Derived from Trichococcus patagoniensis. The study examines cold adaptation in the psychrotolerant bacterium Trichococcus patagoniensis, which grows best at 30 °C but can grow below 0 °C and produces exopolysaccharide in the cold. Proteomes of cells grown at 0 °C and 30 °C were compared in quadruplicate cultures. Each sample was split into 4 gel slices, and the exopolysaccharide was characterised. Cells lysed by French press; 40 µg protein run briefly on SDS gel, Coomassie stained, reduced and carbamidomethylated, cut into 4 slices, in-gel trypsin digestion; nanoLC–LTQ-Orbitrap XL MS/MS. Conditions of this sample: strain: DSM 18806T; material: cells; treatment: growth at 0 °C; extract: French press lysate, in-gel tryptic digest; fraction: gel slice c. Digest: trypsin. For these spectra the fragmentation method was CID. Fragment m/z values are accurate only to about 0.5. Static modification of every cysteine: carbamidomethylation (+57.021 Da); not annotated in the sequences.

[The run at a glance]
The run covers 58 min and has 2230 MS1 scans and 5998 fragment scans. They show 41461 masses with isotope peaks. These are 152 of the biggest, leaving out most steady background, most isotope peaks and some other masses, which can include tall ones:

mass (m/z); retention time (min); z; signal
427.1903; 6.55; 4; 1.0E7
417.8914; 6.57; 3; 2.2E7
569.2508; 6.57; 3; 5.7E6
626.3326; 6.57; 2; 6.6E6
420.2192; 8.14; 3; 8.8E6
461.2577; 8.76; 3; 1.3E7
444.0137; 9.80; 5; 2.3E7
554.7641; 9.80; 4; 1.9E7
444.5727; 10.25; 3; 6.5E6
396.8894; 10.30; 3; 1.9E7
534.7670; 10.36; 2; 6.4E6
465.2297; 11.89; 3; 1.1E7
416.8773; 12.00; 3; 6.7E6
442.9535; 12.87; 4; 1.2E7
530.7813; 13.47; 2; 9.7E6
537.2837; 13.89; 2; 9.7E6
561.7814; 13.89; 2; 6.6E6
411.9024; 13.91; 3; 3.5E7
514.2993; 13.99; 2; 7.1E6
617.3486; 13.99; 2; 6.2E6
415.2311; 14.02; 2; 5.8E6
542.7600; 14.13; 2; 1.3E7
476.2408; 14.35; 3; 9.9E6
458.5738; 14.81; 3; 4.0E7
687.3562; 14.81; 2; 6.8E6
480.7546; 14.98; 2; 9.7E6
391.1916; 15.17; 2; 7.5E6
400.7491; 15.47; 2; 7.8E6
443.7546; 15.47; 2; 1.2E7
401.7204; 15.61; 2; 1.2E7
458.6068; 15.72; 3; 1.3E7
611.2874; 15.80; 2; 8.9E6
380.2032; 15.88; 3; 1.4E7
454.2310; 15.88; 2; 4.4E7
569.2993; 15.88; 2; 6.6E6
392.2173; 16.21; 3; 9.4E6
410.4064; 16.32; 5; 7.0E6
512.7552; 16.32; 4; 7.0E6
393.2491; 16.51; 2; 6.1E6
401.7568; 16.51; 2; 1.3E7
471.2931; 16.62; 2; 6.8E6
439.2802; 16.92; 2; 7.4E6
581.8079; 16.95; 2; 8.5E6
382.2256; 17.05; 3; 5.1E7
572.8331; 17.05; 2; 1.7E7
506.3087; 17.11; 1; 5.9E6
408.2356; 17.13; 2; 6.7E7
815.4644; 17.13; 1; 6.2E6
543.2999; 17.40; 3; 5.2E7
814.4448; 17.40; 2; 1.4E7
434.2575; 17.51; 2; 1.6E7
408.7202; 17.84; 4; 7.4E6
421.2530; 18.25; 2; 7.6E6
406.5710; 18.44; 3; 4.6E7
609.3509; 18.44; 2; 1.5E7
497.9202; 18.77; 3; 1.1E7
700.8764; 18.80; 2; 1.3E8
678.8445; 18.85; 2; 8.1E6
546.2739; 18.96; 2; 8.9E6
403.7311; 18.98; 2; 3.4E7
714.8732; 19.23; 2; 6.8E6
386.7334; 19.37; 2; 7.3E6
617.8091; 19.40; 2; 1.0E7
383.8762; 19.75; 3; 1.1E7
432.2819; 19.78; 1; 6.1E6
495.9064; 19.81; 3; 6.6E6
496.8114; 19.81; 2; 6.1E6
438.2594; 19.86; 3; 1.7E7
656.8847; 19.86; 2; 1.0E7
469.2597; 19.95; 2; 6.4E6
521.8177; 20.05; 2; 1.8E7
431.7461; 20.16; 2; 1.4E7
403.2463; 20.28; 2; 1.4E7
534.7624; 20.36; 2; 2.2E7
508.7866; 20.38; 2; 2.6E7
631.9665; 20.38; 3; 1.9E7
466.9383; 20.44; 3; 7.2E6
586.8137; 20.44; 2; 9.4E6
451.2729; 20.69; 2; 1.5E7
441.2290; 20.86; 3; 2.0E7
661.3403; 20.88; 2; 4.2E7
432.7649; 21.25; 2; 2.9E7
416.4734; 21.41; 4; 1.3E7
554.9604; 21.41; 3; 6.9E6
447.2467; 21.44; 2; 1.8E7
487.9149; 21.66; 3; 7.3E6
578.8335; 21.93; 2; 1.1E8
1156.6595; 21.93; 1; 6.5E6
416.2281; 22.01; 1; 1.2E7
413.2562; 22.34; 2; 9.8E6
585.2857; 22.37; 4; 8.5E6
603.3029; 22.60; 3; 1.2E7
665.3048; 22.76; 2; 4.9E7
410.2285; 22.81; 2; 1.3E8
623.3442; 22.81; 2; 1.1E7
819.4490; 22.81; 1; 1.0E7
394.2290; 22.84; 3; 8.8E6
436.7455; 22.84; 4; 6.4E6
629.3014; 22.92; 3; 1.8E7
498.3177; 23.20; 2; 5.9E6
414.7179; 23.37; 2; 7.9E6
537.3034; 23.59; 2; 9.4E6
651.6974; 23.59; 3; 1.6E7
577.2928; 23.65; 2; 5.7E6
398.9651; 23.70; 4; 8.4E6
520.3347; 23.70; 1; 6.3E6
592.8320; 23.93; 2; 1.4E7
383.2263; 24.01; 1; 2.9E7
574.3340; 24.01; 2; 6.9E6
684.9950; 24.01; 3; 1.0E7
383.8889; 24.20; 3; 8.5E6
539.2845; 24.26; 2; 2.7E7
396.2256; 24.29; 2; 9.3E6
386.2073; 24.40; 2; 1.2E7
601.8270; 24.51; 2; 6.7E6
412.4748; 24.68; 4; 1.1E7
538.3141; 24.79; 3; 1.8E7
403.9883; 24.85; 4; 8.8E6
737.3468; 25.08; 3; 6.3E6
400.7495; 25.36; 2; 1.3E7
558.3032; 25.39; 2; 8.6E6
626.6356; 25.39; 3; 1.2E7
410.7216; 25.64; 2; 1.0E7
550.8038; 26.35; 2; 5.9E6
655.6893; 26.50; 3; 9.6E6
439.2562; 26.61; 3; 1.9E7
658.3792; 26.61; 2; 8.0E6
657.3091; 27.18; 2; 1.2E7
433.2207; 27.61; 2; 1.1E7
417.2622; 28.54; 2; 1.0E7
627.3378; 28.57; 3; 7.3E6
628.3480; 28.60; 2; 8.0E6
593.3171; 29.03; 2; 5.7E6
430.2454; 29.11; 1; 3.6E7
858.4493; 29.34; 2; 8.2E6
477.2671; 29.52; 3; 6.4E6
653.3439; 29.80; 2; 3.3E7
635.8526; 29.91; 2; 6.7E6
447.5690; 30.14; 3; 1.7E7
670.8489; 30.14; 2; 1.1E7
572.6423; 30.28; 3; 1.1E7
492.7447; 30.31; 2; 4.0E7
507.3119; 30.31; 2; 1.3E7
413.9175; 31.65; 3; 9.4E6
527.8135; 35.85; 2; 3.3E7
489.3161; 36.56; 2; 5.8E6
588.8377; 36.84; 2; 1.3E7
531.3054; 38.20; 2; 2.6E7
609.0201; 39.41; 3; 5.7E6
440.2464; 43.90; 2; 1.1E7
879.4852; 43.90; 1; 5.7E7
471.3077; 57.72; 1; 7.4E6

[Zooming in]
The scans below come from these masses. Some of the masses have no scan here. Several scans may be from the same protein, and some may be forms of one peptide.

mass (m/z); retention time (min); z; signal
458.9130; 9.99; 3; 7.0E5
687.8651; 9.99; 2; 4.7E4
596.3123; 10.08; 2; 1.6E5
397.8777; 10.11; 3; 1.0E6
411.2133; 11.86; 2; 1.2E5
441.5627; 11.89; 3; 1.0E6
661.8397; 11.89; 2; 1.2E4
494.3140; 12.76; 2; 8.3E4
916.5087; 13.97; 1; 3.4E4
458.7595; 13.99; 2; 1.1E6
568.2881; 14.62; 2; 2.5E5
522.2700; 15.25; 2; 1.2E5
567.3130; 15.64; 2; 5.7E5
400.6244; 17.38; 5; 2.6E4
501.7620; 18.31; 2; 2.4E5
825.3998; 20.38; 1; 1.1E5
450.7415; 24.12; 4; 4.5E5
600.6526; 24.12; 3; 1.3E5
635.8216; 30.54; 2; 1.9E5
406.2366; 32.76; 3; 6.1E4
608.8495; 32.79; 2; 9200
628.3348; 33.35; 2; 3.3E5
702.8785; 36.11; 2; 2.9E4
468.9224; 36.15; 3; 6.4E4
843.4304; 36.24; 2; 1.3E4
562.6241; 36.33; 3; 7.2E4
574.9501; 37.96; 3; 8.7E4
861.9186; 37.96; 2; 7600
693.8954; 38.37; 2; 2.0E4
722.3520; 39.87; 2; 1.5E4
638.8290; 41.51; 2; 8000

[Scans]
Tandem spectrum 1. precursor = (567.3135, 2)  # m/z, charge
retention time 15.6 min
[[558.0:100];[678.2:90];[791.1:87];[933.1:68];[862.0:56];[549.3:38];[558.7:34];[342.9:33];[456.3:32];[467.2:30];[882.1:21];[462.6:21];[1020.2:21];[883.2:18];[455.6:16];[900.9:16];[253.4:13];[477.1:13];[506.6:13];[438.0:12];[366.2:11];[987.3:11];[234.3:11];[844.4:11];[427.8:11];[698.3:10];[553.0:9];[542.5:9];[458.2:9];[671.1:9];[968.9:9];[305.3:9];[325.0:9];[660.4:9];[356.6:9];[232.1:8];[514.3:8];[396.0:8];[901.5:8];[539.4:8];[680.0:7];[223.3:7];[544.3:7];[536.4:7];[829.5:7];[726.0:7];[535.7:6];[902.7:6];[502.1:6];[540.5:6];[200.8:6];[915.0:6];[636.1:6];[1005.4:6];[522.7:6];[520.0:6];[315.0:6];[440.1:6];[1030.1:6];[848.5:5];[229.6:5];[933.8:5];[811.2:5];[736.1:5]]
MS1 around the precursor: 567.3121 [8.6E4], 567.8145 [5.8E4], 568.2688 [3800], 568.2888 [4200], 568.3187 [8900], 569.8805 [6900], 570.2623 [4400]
Ions assigned:
  678.2 y7
  791.1 y8 +L
  396.0 y8^2
  862.0 y9 +A
  933.1 y10 +A
  467.2 y10^2
  1020.2 y11 +S
  200.8 b2 +LS
  342.9 b4 +AA
  456.3 b5 +L
  671.1 b7 +NT
  987.3 b11
  458.2 y10-H2O^2
  325.0 b4-H2O
  438.0 b5-H2O
  553.0 b6-NH3
  811.2 b9-H2O
  315.0 a4
  558.0 p-H2O^2
Likeliest peptide: LSAALNTSAASK (very strong)
From: Restriction endonuclease type I HsdR N-terminal domain-containing protein (C8U37_10572, A0A2T5IMY4)

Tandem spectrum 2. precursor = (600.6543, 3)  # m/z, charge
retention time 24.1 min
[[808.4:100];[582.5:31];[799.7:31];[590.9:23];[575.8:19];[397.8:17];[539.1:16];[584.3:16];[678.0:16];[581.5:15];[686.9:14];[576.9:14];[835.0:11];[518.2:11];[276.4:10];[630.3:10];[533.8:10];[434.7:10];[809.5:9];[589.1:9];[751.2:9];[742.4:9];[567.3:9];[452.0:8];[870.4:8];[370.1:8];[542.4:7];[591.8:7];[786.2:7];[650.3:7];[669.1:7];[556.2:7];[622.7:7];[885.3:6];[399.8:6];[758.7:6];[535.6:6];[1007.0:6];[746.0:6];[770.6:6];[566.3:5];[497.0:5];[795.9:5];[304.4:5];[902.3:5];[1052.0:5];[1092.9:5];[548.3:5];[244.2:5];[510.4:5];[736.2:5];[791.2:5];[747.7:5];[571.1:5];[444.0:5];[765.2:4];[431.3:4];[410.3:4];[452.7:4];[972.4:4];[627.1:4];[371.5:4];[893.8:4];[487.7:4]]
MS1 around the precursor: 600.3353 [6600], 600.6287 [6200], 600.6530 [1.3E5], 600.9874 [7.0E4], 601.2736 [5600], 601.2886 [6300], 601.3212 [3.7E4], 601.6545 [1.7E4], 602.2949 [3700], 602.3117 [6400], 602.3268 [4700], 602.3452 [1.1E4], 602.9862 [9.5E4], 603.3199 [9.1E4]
Ions assigned:
  650.3 y5
  902.3 y7 +HD
  452.0 y7^2
  566.3 y9^2 +TK
  686.9 y11^2 +QL
  751.2 y12^2 +E
  808.4 y13^2 +N
  556.2 b5
  770.6 b7 +LT
  518.2 b9^2 +KH
  575.8 b10^2 +D
  678.0 y11-H2O^2
  567.3 b10-NH3^2 or b10-H2O^2
  742.4 y12-H2O^2 or a7
Likeliest peptide: AINEQLTKHDSQLFR (very strong)
From: Restriction endonuclease type I HsdR N-terminal domain-containing protein (C8U37_10572, A0A2T5IMY4)

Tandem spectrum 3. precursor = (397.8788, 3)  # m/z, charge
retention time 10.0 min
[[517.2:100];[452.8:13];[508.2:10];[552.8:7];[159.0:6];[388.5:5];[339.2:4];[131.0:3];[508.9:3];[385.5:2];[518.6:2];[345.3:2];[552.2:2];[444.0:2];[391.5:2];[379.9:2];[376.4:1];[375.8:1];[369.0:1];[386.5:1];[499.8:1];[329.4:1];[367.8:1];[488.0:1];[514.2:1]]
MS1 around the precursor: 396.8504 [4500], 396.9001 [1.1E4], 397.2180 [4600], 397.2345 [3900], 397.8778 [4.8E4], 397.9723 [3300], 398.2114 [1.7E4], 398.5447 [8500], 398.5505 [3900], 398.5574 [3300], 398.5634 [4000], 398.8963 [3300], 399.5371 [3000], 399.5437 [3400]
Ions assigned:
  339.2 y5^2
  452.8 y7^2 +QV
  517.2 y8^2 +E
  552.8 y9^2 +A
  159.0 b2 +SA
  508.2 y8-H2O^2
  131.0 a2
Likeliest peptide: SAEQVM[Oxidation]INKR (very strong)
From: LysM repeat protein (C8U37_10770, A0A2T5ILI9)

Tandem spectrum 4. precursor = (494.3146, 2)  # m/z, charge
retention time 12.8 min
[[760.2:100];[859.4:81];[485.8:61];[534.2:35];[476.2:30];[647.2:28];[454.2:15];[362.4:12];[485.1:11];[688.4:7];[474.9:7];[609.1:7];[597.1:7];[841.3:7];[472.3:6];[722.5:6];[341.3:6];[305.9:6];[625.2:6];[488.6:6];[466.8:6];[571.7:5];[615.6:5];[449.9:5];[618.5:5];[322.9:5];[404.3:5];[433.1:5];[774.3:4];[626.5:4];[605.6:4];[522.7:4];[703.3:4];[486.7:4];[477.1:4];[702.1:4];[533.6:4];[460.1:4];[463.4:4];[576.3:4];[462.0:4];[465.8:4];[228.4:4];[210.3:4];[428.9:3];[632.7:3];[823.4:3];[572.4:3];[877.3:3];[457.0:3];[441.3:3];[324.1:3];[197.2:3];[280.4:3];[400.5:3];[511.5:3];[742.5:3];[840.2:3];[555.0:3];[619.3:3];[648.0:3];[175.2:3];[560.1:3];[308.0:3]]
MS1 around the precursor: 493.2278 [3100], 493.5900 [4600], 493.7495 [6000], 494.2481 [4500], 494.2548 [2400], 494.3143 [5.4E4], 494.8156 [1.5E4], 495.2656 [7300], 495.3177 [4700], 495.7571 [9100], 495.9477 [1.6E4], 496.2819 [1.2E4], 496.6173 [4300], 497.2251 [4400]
Ions assigned:
  433.1 y5
  534.2 y6 +T
  647.2 y7 +I
  760.2 y8 +L
  859.4 y9 +V
  341.3 b3 +KVL
  454.2 b4 +I
  823.4 b9-H2O
  362.4 y4 or b8-NH3^2
  485.1 p-H2O^2
  648.0 y7 13C
Likeliest peptide: KVLITAGGTK (very strong)
From: Coenzyme A biosynthesis bifunctional protein CoaBC (coaBC, A0A2T5IL40)

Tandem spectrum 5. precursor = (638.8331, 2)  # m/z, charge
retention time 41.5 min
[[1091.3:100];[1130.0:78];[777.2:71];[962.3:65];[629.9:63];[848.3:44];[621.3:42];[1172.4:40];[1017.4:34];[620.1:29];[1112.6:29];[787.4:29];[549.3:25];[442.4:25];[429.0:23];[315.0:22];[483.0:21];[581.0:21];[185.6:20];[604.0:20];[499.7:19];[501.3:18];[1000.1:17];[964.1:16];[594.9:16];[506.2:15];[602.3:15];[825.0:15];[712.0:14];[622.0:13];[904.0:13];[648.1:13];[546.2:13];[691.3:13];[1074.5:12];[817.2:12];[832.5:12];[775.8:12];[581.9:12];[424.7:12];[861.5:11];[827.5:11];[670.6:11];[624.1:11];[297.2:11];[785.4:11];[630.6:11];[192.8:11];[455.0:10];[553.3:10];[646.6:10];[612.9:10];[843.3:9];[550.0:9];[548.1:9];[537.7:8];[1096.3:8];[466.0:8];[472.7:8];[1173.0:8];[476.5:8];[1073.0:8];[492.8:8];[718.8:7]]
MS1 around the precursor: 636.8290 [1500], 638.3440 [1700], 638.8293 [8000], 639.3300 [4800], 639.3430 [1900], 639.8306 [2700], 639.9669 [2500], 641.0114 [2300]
Ions assigned:
  501.3 y4
  777.2 y6 +FE
  848.3 y7 +A
  424.7 y7^2
  962.3 y8 +N
  1091.3 y9 +E
  546.2 y9^2
  315.0 b3 +NAE
  429.0 b4 +N
  904.0 b8
  1017.4 b9 +L
  483.0 b5-NH3 or y4-H2O
  629.9 p-H2O^2
Likeliest peptide: NAENAFEQLLK (very strong)
From: Glutamate 5-kinase (proB, A0A2T5IFU8)

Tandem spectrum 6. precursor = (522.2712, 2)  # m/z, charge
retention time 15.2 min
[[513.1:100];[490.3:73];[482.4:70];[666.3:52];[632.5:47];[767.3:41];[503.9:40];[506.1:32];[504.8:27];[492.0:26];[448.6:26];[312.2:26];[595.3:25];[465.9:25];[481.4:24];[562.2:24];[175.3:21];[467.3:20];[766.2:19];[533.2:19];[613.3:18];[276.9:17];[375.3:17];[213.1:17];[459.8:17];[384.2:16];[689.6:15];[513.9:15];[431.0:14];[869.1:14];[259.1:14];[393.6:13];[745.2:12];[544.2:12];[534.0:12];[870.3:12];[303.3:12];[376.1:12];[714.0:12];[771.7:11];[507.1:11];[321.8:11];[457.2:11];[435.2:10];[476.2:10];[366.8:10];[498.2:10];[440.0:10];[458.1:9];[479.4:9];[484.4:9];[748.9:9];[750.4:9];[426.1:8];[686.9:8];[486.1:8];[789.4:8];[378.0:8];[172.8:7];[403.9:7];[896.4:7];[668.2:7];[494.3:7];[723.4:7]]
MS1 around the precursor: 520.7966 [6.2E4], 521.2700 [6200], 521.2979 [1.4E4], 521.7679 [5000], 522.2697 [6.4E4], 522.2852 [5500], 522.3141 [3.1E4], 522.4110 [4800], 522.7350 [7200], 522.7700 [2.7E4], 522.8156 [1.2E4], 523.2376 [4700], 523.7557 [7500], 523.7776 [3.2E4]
Ions assigned:
  312.2 y2 +HR
  482.4 y4 +GL
  595.3 y5 +I
  666.3 y6 +A
  767.3 y7 +T
  384.2 y7^2
  896.4 y8 +E
  276.9 b2 +M[Oxidation]E
  378.0 b3 +T
  562.2 b5 +AI
  750.4 y7-NH3
  259.1 b2-H2O
  431.0 b4-H2O
  544.2 b5-H2O
  513.1 p-H2O^2
Likeliest peptide: M[Oxidation]ETAIGLHR (very strong)
From: Tryptophan--tRNA ligase (trpS, A0A2T5IQZ5)

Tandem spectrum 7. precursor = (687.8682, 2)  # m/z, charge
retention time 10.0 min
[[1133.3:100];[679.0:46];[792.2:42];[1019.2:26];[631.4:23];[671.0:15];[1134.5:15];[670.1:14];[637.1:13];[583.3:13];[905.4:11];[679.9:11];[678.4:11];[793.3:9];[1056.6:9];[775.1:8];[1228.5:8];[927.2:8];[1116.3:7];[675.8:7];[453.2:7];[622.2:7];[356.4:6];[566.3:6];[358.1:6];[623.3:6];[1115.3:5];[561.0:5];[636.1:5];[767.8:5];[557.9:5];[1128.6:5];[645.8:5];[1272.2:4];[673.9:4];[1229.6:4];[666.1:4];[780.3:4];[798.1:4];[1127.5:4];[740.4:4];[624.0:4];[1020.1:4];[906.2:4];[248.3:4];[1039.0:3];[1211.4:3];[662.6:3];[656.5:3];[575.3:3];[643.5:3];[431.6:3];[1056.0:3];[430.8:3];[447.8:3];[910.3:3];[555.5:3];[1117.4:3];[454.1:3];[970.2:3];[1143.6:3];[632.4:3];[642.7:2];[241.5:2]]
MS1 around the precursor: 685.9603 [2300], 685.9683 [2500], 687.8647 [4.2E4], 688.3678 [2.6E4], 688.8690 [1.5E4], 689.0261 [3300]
Ions assigned:
  678.4 y6
  792.2 y7 +N
  905.4 y8 +I
  1019.2 y9 +N
  1133.3 y10 +N
  631.4 y11^2 +K
  583.3 b5
  1056.6 b9
  1127.5 b10 +A
  1228.5 b11 +T
  775.1 y7-NH3
  566.3 b5-NH3
  780.3 b7-H2O
  910.3 b8-NH3
  679.0 p-H2O^2
  793.3 y7 13C
  906.2 y8 13C
  1020.1 y9 13C
  1229.6 b11 13C
Likeliest peptide: IKNNINTEEATK (very strong)
From: Restriction endonuclease type I HsdR N-terminal domain-containing protein (C8U37_10572, A0A2T5IMY4)

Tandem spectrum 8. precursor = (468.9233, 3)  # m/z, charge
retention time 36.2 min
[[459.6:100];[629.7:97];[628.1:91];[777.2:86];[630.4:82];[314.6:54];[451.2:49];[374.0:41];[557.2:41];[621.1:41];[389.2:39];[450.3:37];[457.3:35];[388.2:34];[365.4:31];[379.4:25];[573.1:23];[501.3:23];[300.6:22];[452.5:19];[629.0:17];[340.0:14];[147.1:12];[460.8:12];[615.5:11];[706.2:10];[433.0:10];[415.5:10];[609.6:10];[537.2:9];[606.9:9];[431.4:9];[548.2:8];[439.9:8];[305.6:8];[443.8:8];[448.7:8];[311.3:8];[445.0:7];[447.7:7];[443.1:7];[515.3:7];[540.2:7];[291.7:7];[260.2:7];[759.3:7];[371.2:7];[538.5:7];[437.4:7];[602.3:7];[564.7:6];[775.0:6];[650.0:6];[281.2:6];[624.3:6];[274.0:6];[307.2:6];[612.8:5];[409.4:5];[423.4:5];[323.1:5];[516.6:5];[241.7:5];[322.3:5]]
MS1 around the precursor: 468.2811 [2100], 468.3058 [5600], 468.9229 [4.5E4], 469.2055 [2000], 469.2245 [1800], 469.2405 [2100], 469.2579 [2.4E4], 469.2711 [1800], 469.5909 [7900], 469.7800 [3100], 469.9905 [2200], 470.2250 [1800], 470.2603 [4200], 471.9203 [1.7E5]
Against scan 5, this peptide measures about 128.10 Da heavier. Recurring here: that scan's y4 and y6. Shifted by that mass: that scan's b3 to 443.1 (b4 here), b4 to 557.2 (b5 here).
Ions assigned:
  147.1 y1 +K
  260.2 y2 +L
  501.3 y4 +QL
  777.2 y6 +FE
  389.2 y6^2
  443.1 b4
  557.2 b5 +N
  628.1 b6 +A
  314.6 b6^2
  388.2 b7^2 +F
  452.5 b8^2 +E
  629.7 b11^2 +QLL
  537.2 y9-H2O^2
  540.2 b5-NH3
  305.6 b6-H2O^2
  379.4 b7-H2O^2
  629.0 b6 13C
Likeliest peptide: KNAENAFEQLLK (very strong)
From: Glutamate 5-kinase (proB, A0A2T5IFU8)

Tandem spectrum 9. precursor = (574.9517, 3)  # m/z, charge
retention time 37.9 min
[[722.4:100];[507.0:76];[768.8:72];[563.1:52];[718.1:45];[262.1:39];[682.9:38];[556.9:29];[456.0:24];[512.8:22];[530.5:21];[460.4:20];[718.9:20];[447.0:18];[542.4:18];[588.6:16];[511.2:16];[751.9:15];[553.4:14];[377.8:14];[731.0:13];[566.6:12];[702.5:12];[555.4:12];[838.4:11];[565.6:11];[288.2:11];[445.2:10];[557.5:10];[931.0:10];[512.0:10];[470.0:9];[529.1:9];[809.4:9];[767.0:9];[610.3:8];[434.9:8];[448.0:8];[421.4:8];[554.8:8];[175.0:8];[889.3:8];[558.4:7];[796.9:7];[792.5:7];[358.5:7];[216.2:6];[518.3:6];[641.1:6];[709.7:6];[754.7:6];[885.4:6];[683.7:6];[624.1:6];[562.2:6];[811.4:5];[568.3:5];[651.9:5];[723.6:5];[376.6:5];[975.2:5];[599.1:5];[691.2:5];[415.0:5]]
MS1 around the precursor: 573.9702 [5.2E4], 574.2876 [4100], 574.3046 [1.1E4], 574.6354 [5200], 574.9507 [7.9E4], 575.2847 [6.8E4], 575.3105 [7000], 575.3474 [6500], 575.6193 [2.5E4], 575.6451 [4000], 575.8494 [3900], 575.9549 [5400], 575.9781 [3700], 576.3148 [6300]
Ions assigned:
  175.0 y1 +R
  262.1 y2 +S
  691.2 y6
  838.4 y7 +F
  682.9 y12^2
  718.1 y13^2 +A
  768.8 y14^2 +T
  288.2 b3 +DAT
  885.4 b9
  610.3 b12^2 +FAD
  722.4 b14-H2O^2
Likeliest peptide: DATADVLQAFADKDSR (strong)
From: Glycosyltransferase involved in cell wall biosynthesis (C8U37_102145, A0A2T5IQE4)

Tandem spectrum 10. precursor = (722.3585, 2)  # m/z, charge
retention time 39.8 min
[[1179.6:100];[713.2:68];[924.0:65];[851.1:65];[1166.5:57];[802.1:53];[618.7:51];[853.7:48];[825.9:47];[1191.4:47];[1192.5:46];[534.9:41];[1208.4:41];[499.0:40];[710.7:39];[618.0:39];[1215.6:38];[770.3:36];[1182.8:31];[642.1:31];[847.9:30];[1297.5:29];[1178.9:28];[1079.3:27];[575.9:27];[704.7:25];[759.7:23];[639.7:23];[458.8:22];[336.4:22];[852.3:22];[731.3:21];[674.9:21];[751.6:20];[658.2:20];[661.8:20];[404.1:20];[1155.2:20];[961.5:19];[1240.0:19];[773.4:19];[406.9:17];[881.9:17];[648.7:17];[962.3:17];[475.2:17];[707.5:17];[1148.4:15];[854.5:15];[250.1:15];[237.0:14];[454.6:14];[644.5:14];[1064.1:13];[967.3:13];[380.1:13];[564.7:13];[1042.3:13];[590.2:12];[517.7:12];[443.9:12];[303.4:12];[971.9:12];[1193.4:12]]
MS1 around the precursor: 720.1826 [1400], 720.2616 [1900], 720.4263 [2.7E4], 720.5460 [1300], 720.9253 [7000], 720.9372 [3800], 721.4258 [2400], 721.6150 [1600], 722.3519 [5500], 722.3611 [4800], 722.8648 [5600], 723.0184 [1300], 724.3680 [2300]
Ions assigned:
  618.0 y6
  731.3 y7 +L
  802.1 y8 +A
  1179.6 y11 +DFD
  590.2 y11^2
  380.1 b3 +YTD
  642.1 b5 +FD
  1042.3 b9
  1155.2 b10 +L
  1297.5 b12 +AA
  1208.4 b11-H2O
  237.0 a2
Likeliest peptide: YTDFDALTDLAAK (very strong)
From: N5-carboxyaminoimidazole ribonucleotide synthase (purK, A0A2T5IMB7)

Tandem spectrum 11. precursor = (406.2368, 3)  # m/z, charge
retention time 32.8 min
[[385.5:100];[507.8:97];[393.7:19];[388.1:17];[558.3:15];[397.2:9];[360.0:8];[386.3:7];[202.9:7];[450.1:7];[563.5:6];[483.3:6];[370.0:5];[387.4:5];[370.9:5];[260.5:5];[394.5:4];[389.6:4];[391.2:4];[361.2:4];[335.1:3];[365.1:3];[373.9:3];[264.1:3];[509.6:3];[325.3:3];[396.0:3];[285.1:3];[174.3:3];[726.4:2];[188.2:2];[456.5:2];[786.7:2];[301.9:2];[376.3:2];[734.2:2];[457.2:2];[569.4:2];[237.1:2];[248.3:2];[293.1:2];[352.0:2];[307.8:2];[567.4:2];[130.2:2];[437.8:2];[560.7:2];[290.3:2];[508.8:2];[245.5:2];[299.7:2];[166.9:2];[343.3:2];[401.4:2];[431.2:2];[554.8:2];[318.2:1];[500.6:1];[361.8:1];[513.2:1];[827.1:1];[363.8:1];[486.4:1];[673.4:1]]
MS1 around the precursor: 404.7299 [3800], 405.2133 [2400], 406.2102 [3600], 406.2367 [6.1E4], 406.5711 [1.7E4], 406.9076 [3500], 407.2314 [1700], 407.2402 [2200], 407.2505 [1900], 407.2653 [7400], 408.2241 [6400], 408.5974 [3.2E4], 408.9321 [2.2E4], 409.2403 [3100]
Ions assigned:
  301.9 y5^2
  393.7 y7^2 +LA
  507.8 y9^2 +DI
  558.3 y10^2 +T
  726.4 b7-H2O
Likeliest peptide: TTDILAELGKR (very strong)
From: Coenzyme A biosynthesis bifunctional protein CoaBC (coaBC, A0A2T5IL40)

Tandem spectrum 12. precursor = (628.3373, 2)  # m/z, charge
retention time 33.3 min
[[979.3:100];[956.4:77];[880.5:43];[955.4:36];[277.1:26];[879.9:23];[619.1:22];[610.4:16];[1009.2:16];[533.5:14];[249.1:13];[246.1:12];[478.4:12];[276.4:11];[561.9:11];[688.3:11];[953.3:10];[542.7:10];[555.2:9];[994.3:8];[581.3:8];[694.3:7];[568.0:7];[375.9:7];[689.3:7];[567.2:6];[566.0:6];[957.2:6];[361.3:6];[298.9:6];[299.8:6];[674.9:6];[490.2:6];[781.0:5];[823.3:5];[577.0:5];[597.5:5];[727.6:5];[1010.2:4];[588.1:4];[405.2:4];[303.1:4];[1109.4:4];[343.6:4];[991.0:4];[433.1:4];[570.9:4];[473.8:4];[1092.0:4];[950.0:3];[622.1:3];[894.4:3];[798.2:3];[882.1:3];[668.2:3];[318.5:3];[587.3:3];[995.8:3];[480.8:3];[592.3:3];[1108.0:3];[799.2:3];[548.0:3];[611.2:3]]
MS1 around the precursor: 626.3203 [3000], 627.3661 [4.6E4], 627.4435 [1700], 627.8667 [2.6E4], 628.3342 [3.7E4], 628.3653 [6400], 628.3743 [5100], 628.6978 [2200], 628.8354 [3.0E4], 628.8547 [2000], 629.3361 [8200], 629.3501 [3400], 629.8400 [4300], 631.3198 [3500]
Ions assigned:
  246.1 y2 +VK
  303.1 y3 +G
  581.3 y5 +YD
  694.3 y6 +I
  823.3 y7 +E
  880.5 y8 +G
  979.3 y9 +V
  490.2 y9^2
  277.1 b2 +YL
  433.1 b4 +VG
  561.9 b5 +E
  953.3 b8 +IYD
  1109.4 b10 +GV
  249.1 a2
  405.2 a4
  619.1 p-H2O^2
Likeliest peptide: YLVGEIYDGVK (very strong)
From: Restriction endonuclease type I HsdR N-terminal domain-containing protein (C8U37_10572, A0A2T5IMY4)

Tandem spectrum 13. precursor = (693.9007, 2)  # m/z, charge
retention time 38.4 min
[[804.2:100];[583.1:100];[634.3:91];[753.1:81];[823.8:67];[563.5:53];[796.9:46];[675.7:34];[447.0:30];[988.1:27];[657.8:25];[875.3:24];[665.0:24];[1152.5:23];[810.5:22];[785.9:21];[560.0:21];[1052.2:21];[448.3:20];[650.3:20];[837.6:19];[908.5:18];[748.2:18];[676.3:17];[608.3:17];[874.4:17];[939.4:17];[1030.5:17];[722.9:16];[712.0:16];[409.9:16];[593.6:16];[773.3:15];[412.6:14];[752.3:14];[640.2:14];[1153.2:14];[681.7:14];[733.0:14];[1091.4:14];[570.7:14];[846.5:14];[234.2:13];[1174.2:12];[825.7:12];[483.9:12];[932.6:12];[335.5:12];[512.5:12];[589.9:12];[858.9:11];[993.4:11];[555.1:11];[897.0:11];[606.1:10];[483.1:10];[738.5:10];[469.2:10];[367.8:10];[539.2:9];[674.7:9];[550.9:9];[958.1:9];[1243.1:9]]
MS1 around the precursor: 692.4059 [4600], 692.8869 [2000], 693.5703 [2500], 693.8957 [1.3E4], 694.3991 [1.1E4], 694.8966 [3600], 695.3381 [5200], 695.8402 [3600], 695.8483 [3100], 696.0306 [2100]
Ions assigned:
  234.2 y2 +SK
  448.3 y4 +IT
  634.3 y6 +AD
  804.2 y8 +GI
  875.3 y9 +A
  583.1 b6
  640.2 b7 +G
  753.1 b8 +I
  939.4 b10 +AD
  555.1 a6
Likeliest peptide: AVVELAGIADITSK (very strong)
From: Small ribosomal subunit protein uS5 (rpsE, A0A2T5IP79)

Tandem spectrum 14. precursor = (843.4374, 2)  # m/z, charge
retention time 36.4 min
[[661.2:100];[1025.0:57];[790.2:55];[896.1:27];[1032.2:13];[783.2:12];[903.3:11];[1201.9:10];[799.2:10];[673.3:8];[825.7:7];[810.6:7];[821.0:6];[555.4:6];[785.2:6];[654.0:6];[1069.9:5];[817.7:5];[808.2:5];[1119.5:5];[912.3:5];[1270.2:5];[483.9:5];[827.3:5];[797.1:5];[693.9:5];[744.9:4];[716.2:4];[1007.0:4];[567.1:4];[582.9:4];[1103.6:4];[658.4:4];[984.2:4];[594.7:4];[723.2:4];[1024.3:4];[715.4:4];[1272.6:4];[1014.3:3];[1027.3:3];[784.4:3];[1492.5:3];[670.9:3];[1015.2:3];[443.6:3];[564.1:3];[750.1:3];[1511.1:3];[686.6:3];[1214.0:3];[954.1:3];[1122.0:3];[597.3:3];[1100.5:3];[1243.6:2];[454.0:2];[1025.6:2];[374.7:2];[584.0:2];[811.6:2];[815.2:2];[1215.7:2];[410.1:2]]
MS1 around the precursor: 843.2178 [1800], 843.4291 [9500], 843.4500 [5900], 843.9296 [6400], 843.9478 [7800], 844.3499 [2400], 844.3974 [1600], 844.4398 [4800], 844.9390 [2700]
Ions assigned:
  564.1 y4
  661.2 y5 +P
  790.2 y6 +E
  903.3 y7 +L
  1032.2 y8 +E
  483.9 b5
  783.2 b8 +VAE
  896.1 b9 +L
  1014.3 y8-H2O
  784.4 b8 13C
Likeliest peptide: LADAIVAELEPM[Oxidation]QNR (very strong)
From: Tryptophan--tRNA ligase (trpS, A0A2T5IQZ5)

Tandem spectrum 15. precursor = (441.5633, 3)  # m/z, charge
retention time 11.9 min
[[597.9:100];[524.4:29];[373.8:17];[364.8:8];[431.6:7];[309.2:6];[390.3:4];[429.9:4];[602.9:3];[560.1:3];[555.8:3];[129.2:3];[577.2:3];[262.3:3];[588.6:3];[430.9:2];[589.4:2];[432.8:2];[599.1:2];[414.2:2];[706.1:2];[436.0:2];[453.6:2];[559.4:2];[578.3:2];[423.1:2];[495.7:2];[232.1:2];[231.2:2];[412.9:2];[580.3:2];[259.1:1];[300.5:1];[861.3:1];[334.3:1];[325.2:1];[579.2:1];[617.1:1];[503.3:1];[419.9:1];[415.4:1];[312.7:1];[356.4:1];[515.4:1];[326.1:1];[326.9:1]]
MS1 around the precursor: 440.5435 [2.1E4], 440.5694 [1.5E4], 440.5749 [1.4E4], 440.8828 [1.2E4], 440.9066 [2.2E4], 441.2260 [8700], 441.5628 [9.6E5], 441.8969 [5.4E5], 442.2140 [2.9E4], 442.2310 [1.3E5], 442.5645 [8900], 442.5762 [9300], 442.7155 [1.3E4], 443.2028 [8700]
Ions assigned:
  262.3 y2 +SR
  390.3 y3 +K
  309.2 y5^2 +NL
  373.8 y6^2 +E
  524.4 y9^2 +GED
  597.9 y10^2 +F
  577.2 b5
  364.8 y6-H2O^2
Likeliest peptide: KFGEDENLKSR (very strong)
From: LysM repeat protein (C8U37_10770, A0A2T5ILI9)

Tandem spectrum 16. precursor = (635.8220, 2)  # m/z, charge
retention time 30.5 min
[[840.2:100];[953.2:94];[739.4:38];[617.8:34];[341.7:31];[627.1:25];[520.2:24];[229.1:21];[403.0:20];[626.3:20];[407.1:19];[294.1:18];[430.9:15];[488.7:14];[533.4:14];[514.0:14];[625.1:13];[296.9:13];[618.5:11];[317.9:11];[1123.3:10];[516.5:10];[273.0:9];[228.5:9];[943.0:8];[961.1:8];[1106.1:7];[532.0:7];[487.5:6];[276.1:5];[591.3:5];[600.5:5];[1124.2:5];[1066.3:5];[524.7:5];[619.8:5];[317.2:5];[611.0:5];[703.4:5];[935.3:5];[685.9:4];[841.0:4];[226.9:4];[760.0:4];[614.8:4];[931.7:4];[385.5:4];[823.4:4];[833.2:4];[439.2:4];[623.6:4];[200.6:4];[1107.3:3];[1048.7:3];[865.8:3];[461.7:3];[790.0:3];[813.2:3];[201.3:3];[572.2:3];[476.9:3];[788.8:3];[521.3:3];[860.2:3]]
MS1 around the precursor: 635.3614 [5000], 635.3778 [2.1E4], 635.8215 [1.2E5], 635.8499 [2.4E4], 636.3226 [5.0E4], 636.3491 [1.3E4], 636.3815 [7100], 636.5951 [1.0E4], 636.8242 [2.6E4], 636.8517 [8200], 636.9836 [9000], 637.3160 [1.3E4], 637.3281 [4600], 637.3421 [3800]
Ions assigned:
  439.2 y3 +EYK
  625.1 y5 +GE
  739.4 y6 +N
  840.2 y7 +T
  953.2 y8 +L
  1066.3 y9 +I
  1123.3 y10 +G
  317.9 b3 +FGI
  430.9 b4 +L
  532.0 b5 +T
  961.1 b9
  935.3 y8-H2O
  514.0 b5-H2O
  403.0 a4
Likeliest peptide: FGILTNGEEYK (very strong)
From: Restriction endonuclease type I HsdR N-terminal domain-containing protein (C8U37_10572, A0A2T5IMY4)

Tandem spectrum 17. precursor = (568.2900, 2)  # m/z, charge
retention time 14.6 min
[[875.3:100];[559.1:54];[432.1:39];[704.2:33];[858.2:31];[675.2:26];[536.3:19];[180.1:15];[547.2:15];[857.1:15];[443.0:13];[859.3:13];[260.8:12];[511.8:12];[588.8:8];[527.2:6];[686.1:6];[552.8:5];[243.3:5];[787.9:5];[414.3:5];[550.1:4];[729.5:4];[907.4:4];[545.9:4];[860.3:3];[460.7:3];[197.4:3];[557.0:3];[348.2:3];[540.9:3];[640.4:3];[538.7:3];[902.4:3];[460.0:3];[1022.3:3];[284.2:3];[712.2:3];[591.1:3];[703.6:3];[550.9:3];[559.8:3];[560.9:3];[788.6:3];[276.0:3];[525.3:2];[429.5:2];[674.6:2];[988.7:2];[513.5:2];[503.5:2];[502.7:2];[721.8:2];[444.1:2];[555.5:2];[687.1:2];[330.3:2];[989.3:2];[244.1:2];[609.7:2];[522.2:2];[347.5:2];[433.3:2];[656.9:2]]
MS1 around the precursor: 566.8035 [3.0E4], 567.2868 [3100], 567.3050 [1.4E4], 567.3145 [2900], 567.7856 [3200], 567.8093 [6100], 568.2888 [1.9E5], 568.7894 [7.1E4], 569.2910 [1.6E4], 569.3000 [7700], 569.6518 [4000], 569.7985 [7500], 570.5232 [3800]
Ions assigned:
  432.1 y4
  547.2 y5 +D
  675.2 y6 +Q
  875.3 y8 +SI
  1022.3 y9 +M[Oxidation]
  511.8 y9^2
  704.2 b6
  902.4 b8 +PT
  989.3 b9 +S
  443.0 b4-H2O
  686.1 b6-H2O
  559.1 p-H2O^2
  433.3 y4 13C
Likeliest peptide: IM[Oxidation]SIQDPTSK (very strong)
From: Tryptophan--tRNA ligase (trpS, A0A2T5IQZ5)

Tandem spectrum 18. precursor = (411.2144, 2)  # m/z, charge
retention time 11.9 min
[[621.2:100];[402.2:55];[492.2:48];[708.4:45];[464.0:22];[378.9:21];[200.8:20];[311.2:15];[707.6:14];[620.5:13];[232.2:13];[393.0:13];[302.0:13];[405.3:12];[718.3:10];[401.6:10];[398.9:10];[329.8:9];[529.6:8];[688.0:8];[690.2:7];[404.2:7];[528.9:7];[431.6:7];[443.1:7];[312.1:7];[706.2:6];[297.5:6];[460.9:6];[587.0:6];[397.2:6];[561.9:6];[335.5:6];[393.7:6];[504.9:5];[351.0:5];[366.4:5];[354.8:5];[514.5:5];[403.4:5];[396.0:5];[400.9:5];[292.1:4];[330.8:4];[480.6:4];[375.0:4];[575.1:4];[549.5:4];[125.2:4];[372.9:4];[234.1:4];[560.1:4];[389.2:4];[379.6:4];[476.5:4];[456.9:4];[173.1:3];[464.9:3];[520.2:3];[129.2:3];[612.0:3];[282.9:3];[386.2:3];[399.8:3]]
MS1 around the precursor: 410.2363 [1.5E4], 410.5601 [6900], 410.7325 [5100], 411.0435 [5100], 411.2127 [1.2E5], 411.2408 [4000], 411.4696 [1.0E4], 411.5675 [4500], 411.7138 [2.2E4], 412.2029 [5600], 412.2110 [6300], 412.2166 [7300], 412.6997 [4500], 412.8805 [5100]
Ions assigned:
  232.2 y2 +GR
  378.9 y3 +M[Oxidation]
  492.2 y4 +I
  621.2 y5 +E
  311.2 y5^2
  708.4 y6 +S
  200.8 b2 +LS
  329.8 b3 +E
  443.1 b4 +I
  690.2 y6-H2O
  173.1 a2
  302.0 a3
  402.2 p-H2O^2
Likeliest peptide: LSEIM[Oxidation]GR (very strong)
From: Replication initiation protein (C8U37_1383, A0A2T5I6V3)

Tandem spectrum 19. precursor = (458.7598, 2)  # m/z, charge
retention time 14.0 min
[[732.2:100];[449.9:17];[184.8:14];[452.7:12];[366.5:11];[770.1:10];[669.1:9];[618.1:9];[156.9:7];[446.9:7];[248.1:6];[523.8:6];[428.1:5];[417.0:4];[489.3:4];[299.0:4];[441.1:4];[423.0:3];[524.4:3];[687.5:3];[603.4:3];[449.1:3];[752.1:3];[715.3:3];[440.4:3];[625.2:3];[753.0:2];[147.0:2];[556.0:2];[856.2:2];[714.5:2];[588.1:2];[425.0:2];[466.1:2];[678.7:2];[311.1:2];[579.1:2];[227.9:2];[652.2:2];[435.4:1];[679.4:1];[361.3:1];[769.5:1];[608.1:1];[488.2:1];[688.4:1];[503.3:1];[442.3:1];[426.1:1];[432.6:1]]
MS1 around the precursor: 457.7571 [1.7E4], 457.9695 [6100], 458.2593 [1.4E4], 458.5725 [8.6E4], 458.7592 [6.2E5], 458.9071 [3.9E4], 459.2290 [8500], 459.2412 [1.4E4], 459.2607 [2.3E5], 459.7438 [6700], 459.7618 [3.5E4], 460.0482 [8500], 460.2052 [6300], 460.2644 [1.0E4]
Against scan 2, this peptide measures about 883.44 Da lighter. Recurring here: that scan's b5 and b7. Shifted by that mass, divided by the ion's charge: scan 2's y13^2 to 366.5 (y6^2 here).
Ions assigned:
  147.0 y1 +K
  248.1 y2 +T
  489.3 y4 +QL
  618.1 y5 +E
  732.2 y6 +N
  366.5 y6^2
  184.8 b2 +AI
  299.0 b3 +N
  428.1 b4 +E
  556.0 b5 +Q
  669.1 b6 +L
  770.1 b7 +T
  715.3 y6-NH3
  752.1 b7-H2O
  156.9 a2
  449.9 p-H2O^2
Likeliest peptide: AINEQLTK (very strong)
From: Restriction endonuclease type I HsdR N-terminal domain-containing protein (C8U37_10572, A0A2T5IMY4)

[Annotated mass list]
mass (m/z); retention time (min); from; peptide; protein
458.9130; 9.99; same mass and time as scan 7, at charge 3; IKNNINTEEATK; Restriction endonuclease type I HsdR N-terminal domain-containing protein (A0A2T5IMY4)
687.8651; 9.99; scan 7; IKNNINTEEATK; Restriction endonuclease type I HsdR N-terminal domain-containing protein (A0A2T5IMY4)
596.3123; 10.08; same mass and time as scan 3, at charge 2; SAEQVM[Oxidation]INKR; LysM repeat protein (A0A2T5ILI9)
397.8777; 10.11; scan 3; SAEQVM[Oxidation]INKR; LysM repeat protein (A0A2T5ILI9)
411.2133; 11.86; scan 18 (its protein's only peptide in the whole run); LSEIM[Oxidation]GR; Replication initiation protein (A0A2T5I6V3) (rests on one peptide)
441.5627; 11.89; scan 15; KFGEDENLKSR; LysM repeat protein (A0A2T5ILI9)
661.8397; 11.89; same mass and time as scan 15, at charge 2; KFGEDENLKSR; LysM repeat protein (A0A2T5ILI9)
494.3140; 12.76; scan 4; KVLITAGGTK; coaBC
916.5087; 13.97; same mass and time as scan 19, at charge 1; AINEQLTK; Restriction endonuclease type I HsdR N-terminal domain-containing protein (A0A2T5IMY4)
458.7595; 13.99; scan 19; AINEQLTK; Restriction endonuclease type I HsdR N-terminal domain-containing protein (A0A2T5IMY4)
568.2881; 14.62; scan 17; IM[Oxidation]SIQDPTSK; trpS
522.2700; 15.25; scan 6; M[Oxidation]ETAIGLHR; trpS
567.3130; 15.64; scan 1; LSAALNTSAASK; Restriction endonuclease type I HsdR N-terminal domain-containing protein (A0A2T5IMY4)
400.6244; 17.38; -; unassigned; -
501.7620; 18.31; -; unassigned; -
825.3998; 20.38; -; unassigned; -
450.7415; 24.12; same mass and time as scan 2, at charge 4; AINEQLTKHDSQLFR; Restriction endonuclease type I HsdR N-terminal domain-containing protein (A0A2T5IMY4)
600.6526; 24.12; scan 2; AINEQLTKHDSQLFR; Restriction endonuclease type I HsdR N-terminal domain-containing protein (A0A2T5IMY4)
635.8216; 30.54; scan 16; FGILTNGEEYK; Restriction endonuclease type I HsdR N-terminal domain-containing protein (A0A2T5IMY4)
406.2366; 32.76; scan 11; TTDILAELGKR; coaBC
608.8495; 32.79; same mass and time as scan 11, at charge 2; TTDILAELGKR; coaBC
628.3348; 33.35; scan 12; YLVGEIYDGVK; Restriction endonuclease type I HsdR N-terminal domain-containing protein (A0A2T5IMY4)
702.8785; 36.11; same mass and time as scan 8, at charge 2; KNAENAFEQLLK; proB
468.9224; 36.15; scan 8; KNAENAFEQLLK; proB
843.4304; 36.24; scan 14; LADAIVAELEPM[Oxidation]QNR; trpS
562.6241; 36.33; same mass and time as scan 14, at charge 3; LADAIVAELEPM[Oxidation]QNR; trpS
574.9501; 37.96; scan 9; DATADVLQAFADKDSR; Glycosyltransferase involved in cell wall biosynthesis (A0A2T5IQE4)
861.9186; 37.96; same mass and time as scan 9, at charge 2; DATADVLQAFADKDSR; Glycosyltransferase involved in cell wall biosynthesis (A0A2T5IQE4)
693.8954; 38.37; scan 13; AVVELAGIADITSK; rpsE
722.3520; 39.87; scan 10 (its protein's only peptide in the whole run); YTDFDALTDLAAK; purK (rests on one peptide)
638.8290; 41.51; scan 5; NAENAFEQLLK; proB

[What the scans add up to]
- Scans 1, 2, 7, 12, 16 and 19: 6 peptides of Restriction endonuclease type I HsdR N-terminal domain-containing protein (C8U37_10572, A0A2T5IMY4). These scans cover residues 20-31, 86-100, 109-119, 195-205 and 233-244 of its 350 residues.
- Scans 3 and 15: 2 peptides of LysM repeat protein (C8U37_10770, A0A2T5ILI9). These scans cover residues 17-27 and 77-86 of its 198 residues.
- Scans 4 and 11: 2 peptides of Coenzyme A biosynthesis bifunctional protein CoaBC (coaBC, A0A2T5IL40). These scans cover residues 192-201 and 306-316 of its 406 residues.
- Scans 5 and 8: 2 peptides of Glutamate 5-kinase (proB, A0A2T5IFU8). These scans cover residues 122-133 of its 271 residues.
- Scans 6, 14 and 17: 3 peptides of Tryptophan--tRNA ligase (trpS, A0A2T5IQZ5). These scans cover residues 187-196, 276-290 and 322-330 of its 330 residues.